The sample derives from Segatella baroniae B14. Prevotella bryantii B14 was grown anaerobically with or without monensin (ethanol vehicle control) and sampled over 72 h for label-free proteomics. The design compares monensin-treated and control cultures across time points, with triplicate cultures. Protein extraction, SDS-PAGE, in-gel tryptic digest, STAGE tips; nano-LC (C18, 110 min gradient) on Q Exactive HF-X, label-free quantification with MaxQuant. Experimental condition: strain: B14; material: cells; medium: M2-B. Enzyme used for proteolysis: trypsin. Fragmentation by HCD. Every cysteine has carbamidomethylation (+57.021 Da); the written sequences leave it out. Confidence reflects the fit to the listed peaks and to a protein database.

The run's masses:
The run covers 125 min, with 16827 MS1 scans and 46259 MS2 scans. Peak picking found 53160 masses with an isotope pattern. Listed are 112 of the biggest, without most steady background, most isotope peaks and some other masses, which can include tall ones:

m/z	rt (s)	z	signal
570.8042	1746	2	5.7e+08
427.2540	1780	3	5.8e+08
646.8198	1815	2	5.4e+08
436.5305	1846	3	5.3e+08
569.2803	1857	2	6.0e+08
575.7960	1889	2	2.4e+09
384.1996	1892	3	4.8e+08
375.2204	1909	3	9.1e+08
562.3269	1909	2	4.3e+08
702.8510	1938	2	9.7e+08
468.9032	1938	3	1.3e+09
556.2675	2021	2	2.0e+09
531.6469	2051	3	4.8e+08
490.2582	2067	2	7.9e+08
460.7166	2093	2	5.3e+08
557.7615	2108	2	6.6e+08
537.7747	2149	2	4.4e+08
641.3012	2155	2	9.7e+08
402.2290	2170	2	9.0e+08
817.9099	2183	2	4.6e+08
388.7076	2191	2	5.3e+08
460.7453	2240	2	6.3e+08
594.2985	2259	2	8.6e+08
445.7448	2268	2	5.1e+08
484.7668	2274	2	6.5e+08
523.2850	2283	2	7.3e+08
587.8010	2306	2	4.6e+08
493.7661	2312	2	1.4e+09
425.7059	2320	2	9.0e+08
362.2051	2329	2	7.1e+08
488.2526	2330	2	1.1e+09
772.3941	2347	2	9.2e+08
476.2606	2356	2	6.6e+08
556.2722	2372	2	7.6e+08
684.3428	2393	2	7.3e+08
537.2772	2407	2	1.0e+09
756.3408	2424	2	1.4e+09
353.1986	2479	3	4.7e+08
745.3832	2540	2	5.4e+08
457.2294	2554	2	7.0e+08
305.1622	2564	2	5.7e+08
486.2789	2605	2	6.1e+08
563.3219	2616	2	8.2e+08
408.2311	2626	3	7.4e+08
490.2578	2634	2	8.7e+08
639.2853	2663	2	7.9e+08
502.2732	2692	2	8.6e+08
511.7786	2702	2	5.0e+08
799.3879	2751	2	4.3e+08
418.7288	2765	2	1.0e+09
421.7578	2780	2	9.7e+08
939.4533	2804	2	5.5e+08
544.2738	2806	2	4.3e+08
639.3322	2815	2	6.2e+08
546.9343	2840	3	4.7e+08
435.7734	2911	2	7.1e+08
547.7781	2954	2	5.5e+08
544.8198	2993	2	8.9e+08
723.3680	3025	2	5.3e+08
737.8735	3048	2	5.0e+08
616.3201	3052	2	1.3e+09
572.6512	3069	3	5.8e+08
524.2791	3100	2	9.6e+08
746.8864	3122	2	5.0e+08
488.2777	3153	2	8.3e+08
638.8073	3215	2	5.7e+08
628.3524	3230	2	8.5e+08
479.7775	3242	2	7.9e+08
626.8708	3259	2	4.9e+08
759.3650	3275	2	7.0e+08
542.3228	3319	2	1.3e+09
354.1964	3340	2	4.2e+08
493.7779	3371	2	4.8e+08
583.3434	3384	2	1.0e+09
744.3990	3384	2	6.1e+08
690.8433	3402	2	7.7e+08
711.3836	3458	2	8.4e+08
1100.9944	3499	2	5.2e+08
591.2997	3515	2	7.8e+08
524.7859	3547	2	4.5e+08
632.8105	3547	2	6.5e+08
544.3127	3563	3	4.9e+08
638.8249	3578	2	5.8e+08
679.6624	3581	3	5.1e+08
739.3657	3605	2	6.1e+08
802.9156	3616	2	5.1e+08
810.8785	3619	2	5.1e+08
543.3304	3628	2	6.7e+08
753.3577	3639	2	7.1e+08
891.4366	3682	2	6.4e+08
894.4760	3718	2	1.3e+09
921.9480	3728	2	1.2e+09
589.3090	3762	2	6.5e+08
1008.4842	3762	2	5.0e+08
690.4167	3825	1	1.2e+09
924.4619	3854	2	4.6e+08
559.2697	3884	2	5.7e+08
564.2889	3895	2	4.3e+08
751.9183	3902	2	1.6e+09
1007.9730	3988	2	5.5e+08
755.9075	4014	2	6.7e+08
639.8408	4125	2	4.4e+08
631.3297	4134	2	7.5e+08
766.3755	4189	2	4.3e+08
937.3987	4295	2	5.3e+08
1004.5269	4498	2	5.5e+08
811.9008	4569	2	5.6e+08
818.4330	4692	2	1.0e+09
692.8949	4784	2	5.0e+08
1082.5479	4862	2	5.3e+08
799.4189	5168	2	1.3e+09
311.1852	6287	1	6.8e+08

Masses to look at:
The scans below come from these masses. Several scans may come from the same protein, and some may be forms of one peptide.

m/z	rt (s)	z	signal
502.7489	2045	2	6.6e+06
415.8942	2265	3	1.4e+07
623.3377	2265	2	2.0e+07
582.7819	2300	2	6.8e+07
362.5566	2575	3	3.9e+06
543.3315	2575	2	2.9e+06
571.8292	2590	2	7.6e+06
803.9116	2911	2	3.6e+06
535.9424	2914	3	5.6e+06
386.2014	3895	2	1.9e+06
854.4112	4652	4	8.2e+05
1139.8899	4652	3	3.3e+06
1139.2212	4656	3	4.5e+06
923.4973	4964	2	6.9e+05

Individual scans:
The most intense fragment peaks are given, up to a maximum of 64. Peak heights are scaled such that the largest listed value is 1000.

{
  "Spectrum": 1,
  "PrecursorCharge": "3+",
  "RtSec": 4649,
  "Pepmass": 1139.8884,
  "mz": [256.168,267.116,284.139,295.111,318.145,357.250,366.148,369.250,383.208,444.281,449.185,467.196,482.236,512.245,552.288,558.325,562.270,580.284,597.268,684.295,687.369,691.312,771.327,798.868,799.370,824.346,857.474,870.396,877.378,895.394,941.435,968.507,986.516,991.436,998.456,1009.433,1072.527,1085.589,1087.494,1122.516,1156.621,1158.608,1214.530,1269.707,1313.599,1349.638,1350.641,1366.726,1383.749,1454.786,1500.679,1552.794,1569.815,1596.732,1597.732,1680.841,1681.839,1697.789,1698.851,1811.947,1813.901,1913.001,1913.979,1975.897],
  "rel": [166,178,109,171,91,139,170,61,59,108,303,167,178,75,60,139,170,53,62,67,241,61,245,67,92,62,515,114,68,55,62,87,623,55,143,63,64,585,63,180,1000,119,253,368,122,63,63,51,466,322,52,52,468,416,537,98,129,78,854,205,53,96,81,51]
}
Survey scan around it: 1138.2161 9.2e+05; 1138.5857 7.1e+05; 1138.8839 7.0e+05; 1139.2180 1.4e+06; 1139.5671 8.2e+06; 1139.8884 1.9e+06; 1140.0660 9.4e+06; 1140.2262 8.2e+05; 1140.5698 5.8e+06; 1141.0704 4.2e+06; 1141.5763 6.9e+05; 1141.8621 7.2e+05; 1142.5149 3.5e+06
Proposed peptide: AALLPSLSASTSQNVNYTPWVESGAVSSDGYSR isolated at M+3 (prob. 80%)
Assigned peaks:
482.236  y4
597.268  y5
684.295  y6
771.327  y7
870.396  y8
941.435  y9
998.456  y10
1214.530  y12
1313.599  y13
1596.732  y15
798.868  y15^2
1697.789  y16
256.168  b3
369.250  b4
799.370  y15^2+i
1597.732  y15+i

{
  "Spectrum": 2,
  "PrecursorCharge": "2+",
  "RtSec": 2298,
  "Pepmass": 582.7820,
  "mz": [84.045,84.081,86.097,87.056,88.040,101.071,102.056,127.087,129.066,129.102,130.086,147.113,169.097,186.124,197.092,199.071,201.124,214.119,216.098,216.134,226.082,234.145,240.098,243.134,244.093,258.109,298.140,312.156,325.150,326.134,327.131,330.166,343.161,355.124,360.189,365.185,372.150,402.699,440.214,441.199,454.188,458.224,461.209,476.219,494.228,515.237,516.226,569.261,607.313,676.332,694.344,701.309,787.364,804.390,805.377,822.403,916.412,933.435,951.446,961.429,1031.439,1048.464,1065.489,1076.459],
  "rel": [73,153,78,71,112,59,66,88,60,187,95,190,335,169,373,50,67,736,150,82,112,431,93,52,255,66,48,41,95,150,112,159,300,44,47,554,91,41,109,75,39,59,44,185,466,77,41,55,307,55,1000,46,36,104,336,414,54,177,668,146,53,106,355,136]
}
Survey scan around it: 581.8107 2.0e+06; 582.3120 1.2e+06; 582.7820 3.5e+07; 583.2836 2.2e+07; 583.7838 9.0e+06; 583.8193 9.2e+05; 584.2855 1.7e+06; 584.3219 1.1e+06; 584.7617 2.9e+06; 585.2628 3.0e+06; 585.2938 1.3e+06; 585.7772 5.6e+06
Proposed peptide: VNEQSLEMSK (prob. 99%)
Assigned peaks:
147.113  y1
234.145  y2
365.185  y3
494.228  y4
607.313  y5
694.344  y6
822.403  y7
951.446  y8
1065.489  y9
214.119  b2
343.161  b3
129.102  y1-H2O
130.086  y1-NH3
216.134  y2-H2O
476.219  y4-H2O
676.332  y6-H2O
804.390  y7-H2O
805.377  y7-NH3
402.699  y7-H2O^2
933.435  y8-H2O
1048.464  y9-NH3
197.092  b2-NH3
325.150  b3-H2O
326.134  b3-NH3
186.124  a2
201.124  int SL
216.098  int QS
226.082  int NE-H2O
240.098  int EQ-H2O
243.134  int LE
244.093  int NE
258.109  int EQ
312.156  int SLE-H2O
330.166  int SLE
372.150  int NEQ
458.224  int EQSL
461.209  int SLEM
84.045  Imm-E-H2O
84.081  Imm-K-NH3
86.097  Imm-L/I
87.056  Imm-N
101.071  Imm-Q
102.056  Imm-E

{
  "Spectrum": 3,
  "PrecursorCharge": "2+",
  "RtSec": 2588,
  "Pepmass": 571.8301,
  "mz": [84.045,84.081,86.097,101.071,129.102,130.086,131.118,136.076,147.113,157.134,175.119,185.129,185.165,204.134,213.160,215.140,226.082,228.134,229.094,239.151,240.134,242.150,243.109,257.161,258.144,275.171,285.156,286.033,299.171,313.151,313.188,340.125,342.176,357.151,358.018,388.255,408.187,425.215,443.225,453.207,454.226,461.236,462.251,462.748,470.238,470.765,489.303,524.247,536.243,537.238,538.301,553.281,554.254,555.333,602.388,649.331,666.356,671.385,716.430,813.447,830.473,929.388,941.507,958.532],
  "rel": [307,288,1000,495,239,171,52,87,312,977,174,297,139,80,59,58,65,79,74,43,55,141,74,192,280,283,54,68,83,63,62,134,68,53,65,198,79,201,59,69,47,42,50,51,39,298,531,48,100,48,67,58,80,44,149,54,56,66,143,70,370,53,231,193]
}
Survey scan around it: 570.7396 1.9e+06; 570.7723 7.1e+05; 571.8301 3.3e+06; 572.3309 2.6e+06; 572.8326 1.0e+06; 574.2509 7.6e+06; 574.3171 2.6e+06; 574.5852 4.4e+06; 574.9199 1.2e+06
Proposed peptide: ALQNNITIQK (prob. 99%)
Assigned peaks:
147.113  y1
275.171  y2
388.255  y3
489.303  y4
602.388  y5
716.430  y6
830.473  y7
958.532  y8
185.129  b2
313.188  b3
129.102  y1-H2O
130.086  y1-NH3
257.161  y2-H2O
258.144  y2-NH3
813.447  y7-NH3
941.507  y8-NH3
470.765  y8-H2O^2
524.247  b5-NH3
157.134  a2
215.140  int IT
228.134  int NI
229.094  int NN
242.150  int LQ
243.109  int QN
342.176  int NNI
357.151  int QNN
443.225  int NNIT
470.238  int LQNN
84.045  Imm-Q-NH3
84.081  Imm-K-NH3
86.097  Imm-L/I
101.071  Imm-Q

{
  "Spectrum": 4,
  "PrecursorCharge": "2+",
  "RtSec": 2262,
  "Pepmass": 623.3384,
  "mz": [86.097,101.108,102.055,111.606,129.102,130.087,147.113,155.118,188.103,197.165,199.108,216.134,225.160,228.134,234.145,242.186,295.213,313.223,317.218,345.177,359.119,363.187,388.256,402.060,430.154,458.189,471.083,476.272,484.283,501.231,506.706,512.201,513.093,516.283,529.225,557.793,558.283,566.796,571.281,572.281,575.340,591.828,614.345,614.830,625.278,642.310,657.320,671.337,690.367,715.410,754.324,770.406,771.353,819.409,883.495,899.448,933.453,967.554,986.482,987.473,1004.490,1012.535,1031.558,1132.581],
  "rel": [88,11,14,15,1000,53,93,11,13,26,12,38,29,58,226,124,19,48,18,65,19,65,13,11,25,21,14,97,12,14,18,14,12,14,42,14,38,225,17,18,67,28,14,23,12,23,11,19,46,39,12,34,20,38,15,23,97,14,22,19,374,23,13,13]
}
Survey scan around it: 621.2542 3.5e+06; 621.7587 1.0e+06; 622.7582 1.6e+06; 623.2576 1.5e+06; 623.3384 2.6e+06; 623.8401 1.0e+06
Proposed peptide: LKANEDVLESK (prob. 99%)
Assigned peaks:
147.113  y1
234.145  y2
363.187  y3
476.272  y4
575.340  y5
690.367  y6
819.409  y7
933.453  y8
1004.490  y9
1132.581  y10
566.796  y10^2
242.186  b2
313.223  b3
671.337  b6
770.406  b7
883.495  b8
1012.535  b9
129.102  y1-H2O
130.087  y1-NH3
216.134  y2-H2O
345.177  y3-H2O
986.482  y9-H2O
557.793  y10-H2O^2
558.283  y10-NH3^2
225.160  b2-NH3
295.213  b3-H2O
614.830  p-NH3^2
359.119  int NED
430.154  int ANED
458.189  int NEDV
86.097  Imm-L/I
101.108  Imm-K
102.055  Imm-E

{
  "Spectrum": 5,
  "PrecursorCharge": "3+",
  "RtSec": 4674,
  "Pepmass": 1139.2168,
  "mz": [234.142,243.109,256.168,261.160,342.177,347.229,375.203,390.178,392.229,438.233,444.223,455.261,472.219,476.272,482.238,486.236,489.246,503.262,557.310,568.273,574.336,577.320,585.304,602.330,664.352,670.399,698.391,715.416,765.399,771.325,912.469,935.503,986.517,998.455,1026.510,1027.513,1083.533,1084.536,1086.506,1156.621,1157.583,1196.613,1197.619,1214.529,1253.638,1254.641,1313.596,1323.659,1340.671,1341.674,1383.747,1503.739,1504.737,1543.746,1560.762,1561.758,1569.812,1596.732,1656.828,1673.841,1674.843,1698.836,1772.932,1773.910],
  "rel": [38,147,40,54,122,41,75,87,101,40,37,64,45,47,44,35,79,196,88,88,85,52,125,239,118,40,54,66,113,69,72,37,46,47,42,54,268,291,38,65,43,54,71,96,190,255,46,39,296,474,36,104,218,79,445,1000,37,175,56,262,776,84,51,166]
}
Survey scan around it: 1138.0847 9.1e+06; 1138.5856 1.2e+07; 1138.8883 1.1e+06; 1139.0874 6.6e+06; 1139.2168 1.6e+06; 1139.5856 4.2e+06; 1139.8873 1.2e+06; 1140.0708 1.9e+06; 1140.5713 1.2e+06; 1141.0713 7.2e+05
Proposed peptide: AALLPSLSASTSQNVNYTPWVESGAVSSDGYSR isolated at M+1 (prob. 30%); AALLPSLSASTSQNVN[+0.9840]YTPWVESGAVSSDGYSR (prob. 10%); AALLPSLSASTSQN[+0.9840]VNYTPWVESGAVSSDGYSR (prob. 10%)
The extra dalton could be deamidation or an isotope peak.
Assigned peaks, taking the likeliest candidate:
482.238  y4
771.325  y7
998.455  y10
1214.529  y12
1313.596  y13
1596.732  y15
256.168  b3

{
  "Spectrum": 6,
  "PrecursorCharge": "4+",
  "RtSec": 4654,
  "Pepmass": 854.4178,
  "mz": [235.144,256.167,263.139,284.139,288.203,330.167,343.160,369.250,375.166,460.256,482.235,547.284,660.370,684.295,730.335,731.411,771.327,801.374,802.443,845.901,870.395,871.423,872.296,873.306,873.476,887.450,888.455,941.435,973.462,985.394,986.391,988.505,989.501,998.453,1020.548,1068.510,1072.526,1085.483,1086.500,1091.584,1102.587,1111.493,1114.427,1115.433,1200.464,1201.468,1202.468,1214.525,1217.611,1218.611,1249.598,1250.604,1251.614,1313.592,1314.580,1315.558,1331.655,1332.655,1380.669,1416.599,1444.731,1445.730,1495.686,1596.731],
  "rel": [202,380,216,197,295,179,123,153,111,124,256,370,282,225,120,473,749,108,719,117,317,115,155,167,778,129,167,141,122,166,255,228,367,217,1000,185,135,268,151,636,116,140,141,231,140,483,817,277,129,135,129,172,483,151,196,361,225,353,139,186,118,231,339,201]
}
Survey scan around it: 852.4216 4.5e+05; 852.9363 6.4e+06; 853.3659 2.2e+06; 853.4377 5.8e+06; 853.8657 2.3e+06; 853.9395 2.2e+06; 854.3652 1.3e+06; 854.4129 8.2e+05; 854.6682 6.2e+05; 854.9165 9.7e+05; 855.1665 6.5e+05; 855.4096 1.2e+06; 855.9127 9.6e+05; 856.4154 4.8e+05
Proposed peptide: AALLPSLSASTSQNVNYTPWVESGAVSSDGYSR (prob. 90%)
Assigned peaks:
482.235  y4
684.295  y6
771.327  y7
870.395  y8
941.435  y9
998.453  y10
1085.483  y11
1214.525  y12
1313.592  y13
1596.731  y15
256.167  b3
369.250  b4
Likely co-fragmented peptide: TLDECAFAAAISGDLR, charge 2, m/z 855.41; its peaks: y2 288.203, b3 330.167, y5 547.284, y6 660.370, y8 802.443, y9 873.476, y10 1020.548, y11 1091.584, y12 1251.614, y14 1495.686

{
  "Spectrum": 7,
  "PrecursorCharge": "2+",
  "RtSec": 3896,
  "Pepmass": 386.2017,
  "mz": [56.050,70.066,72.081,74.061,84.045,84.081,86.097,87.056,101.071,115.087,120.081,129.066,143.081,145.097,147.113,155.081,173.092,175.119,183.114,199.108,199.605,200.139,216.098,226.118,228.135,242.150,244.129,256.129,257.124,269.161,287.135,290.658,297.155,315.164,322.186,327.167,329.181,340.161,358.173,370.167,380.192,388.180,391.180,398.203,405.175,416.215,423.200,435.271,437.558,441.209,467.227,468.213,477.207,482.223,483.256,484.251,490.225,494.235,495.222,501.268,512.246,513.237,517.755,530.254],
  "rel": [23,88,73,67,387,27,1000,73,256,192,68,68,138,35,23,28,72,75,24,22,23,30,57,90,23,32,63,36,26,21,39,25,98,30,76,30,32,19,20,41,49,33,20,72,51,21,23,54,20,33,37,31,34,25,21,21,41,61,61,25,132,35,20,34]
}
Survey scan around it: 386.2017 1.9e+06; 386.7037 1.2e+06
Proposed peptide: no peptide assigned

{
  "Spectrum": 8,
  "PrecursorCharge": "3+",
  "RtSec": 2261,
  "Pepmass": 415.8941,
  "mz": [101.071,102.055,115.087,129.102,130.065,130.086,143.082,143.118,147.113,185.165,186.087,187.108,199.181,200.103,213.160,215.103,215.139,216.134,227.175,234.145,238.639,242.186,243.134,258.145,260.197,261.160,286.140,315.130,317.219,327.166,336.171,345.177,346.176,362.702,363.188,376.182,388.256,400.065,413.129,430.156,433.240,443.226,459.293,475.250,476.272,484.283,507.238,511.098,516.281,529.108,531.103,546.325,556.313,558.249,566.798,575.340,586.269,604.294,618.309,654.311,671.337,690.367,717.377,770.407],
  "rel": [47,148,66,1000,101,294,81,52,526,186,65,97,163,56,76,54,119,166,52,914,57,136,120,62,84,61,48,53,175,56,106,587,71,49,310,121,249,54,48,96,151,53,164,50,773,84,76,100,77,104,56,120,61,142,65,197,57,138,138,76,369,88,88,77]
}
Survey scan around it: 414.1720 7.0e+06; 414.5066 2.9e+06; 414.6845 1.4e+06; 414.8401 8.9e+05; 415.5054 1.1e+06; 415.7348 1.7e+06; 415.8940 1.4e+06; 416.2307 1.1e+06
Same neutral mass as scan 4, at another charge and at about the same time. Shared peaks include scan 4's b7, y1, y2, y3, y4, y5, y6 and y10^2.
Proposed peptide: LKANEDVLESK (prob. 99%)
Assigned peaks:
147.113  y1
234.145  y2
363.188  y3
476.272  y4
238.639  y4^2
575.340  y5
690.367  y6
566.798  y10^2
242.186  b2
556.313  b5
671.337  b6
336.171  b6^2
770.407  b7
129.102  y1-H2O
130.086  y1-NH3
216.134  y2-H2O
345.177  y3-H2O
654.311  b6-NH3
327.166  b6-H2O^2
433.240  b8-H2O^2
185.165  int VL-CO
186.087  int AN
187.108  int DV-CO
213.160  int VL
215.103  int DV
215.139  int LE-CO
243.134  int LE
315.130  int ANE
430.156  int ANED
443.226  int KANE
102.055  Imm-E

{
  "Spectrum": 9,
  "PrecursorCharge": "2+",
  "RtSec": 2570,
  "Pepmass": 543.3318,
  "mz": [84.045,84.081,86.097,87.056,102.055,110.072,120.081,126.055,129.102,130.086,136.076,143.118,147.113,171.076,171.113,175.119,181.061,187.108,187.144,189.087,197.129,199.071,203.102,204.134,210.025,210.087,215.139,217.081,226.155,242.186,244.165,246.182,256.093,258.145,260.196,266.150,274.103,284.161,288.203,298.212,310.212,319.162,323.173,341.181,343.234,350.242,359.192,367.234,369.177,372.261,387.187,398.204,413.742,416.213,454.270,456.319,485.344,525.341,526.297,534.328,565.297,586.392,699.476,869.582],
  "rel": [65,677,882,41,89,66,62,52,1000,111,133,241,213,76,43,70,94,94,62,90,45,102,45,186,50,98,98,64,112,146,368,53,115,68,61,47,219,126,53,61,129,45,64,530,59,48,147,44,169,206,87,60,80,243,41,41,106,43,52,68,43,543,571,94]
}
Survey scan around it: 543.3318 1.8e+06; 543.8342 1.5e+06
Proposed peptide: ESGIITIKPK (prob. 99%)
Assigned peaks:
147.113  y1
244.165  y2
372.261  y3
485.344  y4
586.392  y5
699.476  y6
350.242  y6^2
869.582  y8
217.081  b2
274.103  b3
387.187  b4
129.102  y1-H2O
130.086  y1-NH3
226.155  y2-H2O
199.071  b2-H2O
256.093  b3-H2O
369.177  b4-H2O
102.055  a1
189.087  a2
359.192  a4
534.328  p-H2O^2
143.118  int GI-CO
171.113  int GI
187.144  int IT-CO
197.129  int IT-H2O
215.139  int IT
242.186  int IK
258.145  int SGI
343.234  int TIK
456.319  int ITIK
84.045  Imm-E-H2O
84.081  Imm-K-NH3
86.097  Imm-L/I

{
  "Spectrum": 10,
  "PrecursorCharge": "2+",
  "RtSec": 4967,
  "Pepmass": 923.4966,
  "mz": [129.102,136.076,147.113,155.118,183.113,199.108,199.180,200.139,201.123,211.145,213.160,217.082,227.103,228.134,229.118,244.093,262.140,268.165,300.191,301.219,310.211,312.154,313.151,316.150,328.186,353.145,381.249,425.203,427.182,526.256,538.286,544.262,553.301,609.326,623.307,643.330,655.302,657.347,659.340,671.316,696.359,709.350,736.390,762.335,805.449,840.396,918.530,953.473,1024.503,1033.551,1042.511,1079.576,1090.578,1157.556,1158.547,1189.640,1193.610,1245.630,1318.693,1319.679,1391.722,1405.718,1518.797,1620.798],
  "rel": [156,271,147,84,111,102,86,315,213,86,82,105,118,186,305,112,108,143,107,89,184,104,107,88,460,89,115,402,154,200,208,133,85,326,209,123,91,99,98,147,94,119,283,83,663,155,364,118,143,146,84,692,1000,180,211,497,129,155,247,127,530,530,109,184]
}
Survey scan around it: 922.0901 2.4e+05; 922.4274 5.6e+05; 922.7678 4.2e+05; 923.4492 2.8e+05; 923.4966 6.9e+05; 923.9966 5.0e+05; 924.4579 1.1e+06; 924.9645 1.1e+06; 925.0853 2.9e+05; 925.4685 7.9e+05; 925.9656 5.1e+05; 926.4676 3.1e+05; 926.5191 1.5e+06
Proposed peptide: IDVLSEVGDLPVAIYDK (prob. 99%)
Assigned peaks:
147.113  y1
262.140  y2
425.203  y3
538.286  y4
609.326  y5
805.449  y7
918.530  y8
1033.551  y9
1090.578  y10
1189.640  y11
1318.693  y12
1405.718  y13
1518.797  y14
229.118  b2
328.186  b3
657.347  b6
129.102  y1-H2O
201.123  a2
300.191  a3
211.145  int LP
213.160  int VL
217.082  int SE
268.165  int PVA
310.211  int LPV
316.150  int SEV
381.249  int LPVA
659.340  int PVAIYD
136.076  Imm-Y
Likely co-fragmented peptide: NLGGDPTNPFVIFDDVK, charge 2, m/z 924.46; its peaks: b2 228.134, y5 623.307, b7 655.302, y6 736.390, y9 1079.576, y12 1391.722, y15 1620.798

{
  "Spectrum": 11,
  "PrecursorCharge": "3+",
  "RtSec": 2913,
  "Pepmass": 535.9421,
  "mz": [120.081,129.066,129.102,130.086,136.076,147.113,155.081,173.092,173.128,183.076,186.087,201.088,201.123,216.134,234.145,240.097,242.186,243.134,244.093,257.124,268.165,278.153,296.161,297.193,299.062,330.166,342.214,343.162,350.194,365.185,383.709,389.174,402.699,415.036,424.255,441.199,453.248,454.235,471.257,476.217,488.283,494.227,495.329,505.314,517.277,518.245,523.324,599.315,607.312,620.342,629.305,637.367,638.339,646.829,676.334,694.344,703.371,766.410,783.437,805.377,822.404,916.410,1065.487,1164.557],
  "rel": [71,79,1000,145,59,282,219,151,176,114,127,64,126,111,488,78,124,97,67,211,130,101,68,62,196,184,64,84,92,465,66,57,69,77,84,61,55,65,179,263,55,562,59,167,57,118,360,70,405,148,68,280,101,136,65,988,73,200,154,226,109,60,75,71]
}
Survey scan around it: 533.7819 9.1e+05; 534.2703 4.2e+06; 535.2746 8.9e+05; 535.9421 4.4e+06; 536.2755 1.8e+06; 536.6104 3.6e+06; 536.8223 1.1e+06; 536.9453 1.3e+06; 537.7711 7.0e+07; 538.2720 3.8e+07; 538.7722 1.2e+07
Compared with scan 2, this peptide measures about 441.26 Da heavier. Shared peaks include scan 2's y1, y2, y3, y4, y5, y6, y7 and y9.
Proposed peptide: EAIKVNEQSLEMSK (prob. 99%)
Assigned peaks:
147.113  y1
234.145  y2
365.185  y3
494.227  y4
607.312  y5
694.344  y6
822.404  y7
1065.487  y9
1164.557  y10
646.829  y11^2
703.371  y12^2
201.088  b2
129.102  y1-H2O
130.086  y1-NH3
216.134  y2-H2O
476.217  y4-H2O
676.334  y6-H2O
805.377  y7-NH3
402.699  y7-H2O^2
183.076  b2-H2O
296.161  b3-H2O
424.255  b4-H2O
523.324  b5-H2O
637.367  b6-H2O
766.410  b7-H2O
383.709  b7-H2O^2
173.092  a2
173.128  int SL-CO
201.123  int SL
242.186  int IK
243.134  int LE
244.093  int NE
330.166  int SLE
342.214  int KVN
343.162  int VNE
471.257  int KVNE

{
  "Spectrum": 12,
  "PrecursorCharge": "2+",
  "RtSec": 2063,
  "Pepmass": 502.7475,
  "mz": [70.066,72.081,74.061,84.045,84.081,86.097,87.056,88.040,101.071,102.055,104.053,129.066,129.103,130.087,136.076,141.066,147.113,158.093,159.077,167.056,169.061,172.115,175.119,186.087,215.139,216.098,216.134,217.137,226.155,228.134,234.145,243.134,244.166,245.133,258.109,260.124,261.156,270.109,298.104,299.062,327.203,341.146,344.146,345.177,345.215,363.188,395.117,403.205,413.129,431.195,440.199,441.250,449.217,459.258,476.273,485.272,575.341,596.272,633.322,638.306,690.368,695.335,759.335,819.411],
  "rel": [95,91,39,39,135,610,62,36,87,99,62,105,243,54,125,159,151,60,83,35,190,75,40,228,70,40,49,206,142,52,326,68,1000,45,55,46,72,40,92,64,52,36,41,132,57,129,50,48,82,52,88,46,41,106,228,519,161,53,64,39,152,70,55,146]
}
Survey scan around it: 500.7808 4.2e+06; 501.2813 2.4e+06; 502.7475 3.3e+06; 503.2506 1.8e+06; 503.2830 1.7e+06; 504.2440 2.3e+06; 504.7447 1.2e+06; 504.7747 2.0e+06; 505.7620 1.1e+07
Compared with scan 8, the neutral mass is about 241.18 Da lighter. The peaks in common include that scan's y1, y2, y3, y4, y5 and y6.
Proposed peptide: ANEDVLESK (prob. 99%)
Assigned peaks:
147.113  y1
234.145  y2
363.188  y3
476.273  y4
575.341  y5
690.368  y6
819.411  y7
186.087  b2
129.103  y1-H2O
130.087  y1-NH3
216.134  y2-H2O
345.177  y3-H2O
169.061  b2-NH3
298.104  b3-NH3
413.129  b4-NH3
158.093  a2
344.146  int EDV
72.081  Imm-V
84.045  Imm-E-H2O
84.081  Imm-K-NH3
86.097  Imm-L/I
87.056  Imm-N
88.040  Imm-D
102.055  Imm-E

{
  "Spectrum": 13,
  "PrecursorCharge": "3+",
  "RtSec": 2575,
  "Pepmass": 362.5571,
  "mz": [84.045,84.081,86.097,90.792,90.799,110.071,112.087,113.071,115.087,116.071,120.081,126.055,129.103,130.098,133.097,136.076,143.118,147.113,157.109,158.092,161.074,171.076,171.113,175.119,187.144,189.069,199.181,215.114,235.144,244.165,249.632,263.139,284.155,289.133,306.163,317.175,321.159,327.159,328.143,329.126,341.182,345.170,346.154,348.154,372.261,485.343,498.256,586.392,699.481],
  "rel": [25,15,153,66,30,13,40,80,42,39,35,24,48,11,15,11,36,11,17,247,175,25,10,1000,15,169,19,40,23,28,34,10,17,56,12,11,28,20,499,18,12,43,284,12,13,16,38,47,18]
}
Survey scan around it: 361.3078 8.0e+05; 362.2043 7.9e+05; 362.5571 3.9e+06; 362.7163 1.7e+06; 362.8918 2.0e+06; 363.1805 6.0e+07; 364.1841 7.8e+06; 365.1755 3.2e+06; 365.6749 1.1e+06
The same neutral mass as scan 9, at another charge and at about the same time. The peaks in common include scan 9's y1, y2, y3, y4, y5 and y6.
Proposed peptide: ESGIITIKPK (prob. 90%)
Assigned peaks:
147.113  y1
244.165  y2
372.261  y3
485.343  y4
586.392  y5
699.481  y6
129.103  y1-H2O
84.045  Imm-E-H2O
84.081  Imm-K-NH3
86.097  Imm-L/I

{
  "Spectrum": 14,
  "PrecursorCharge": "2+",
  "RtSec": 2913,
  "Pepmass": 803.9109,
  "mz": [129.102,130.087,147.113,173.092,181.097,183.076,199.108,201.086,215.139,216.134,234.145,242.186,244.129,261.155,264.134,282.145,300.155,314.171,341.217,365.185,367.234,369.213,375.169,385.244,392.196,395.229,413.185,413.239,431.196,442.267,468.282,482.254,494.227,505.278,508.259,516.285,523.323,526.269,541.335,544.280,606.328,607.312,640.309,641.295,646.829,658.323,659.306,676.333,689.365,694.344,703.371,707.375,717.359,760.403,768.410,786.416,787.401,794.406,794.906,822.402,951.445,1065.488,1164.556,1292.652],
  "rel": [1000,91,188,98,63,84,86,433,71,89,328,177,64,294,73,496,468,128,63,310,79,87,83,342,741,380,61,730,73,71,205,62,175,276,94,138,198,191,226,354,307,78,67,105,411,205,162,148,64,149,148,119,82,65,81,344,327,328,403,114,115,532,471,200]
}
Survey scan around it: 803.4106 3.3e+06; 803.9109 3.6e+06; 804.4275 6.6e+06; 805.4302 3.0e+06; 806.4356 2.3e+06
Proposed peptide: EAIKVNEQSLEMSK isolated at M+1 (prob. 99%)
Assigned peaks:
147.113  y1
234.145  y2
365.185  y3
494.227  y4
607.312  y5
694.344  y6
822.402  y7
951.445  y8
1065.488  y9
1164.556  y10
1292.652  y11
646.829  y11^2
703.371  y12^2
201.086  b2
314.171  b3
442.267  b4
541.335  b5
129.102  y1-H2O
130.087  y1-NH3
216.134  y2-H2O
676.333  y6-H2O
183.076  b2-H2O
523.323  b5-H2O
173.092  a2
794.406  p-H2O^2
794.906  p-NH3^2

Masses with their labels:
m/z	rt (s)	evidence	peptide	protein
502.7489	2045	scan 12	ANEDVLESK	Outer membrane efflux protein (D8DYZ4)
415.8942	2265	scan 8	LKANEDVLESK	Outer membrane efflux protein (D8DYZ4)
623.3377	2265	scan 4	LKANEDVLESK	Outer membrane efflux protein (D8DYZ4)
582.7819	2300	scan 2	VNEQSLEMSK	Outer membrane efflux protein (D8DYZ4)
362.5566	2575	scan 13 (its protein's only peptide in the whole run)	ESGIITIKPK	Uncharacterized protein (D8DWA5) (rests on one peptide)
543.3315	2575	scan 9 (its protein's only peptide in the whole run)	ESGIITIKPK	Uncharacterized protein (D8DWA5) (rests on one peptide)
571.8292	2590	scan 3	ALQNNITIQK	Outer membrane efflux protein (D8DYZ4)
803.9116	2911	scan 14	EAIKVNEQSLEMSK isolated at M+1	Outer membrane efflux protein (D8DYZ4)
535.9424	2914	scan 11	EAIKVNEQSLEMSK	Outer membrane efflux protein (D8DYZ4)
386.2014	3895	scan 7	no label	-
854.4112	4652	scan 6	AALLPSLSASTSQNVNYTPWVESGAVSSDGYSR	Outer membrane efflux protein (D8DYZ4)
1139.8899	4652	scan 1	AALLPSLSASTSQNVNYTPWVESGAVSSDGYSR isolated at M+3 (uncertain)	Outer membrane efflux protein (D8DYZ4), if the peptide is right
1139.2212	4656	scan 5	AALLPSLSASTSQNVNYTPWVESGAVSSDGYSR isolated at M+1 (only a guess)	Outer membrane efflux protein (D8DYZ4), if the peptide is right
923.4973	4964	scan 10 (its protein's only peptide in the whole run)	IDVLSEVGDLPVAIYDK	DUF4954 domain-containing protein (D8E096) (rests on one peptide)

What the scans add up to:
- Scans 2, 3, 4, 6, 8, 11, 12 and 14: 6 peptides of Outer membrane efflux protein (PBR_0522, D8DYZ4, Segatella baroniae). These scans cover residues 35-44, 50-93 and 160-173 of its 447 residues. Scans 1 and 5 may belong here too.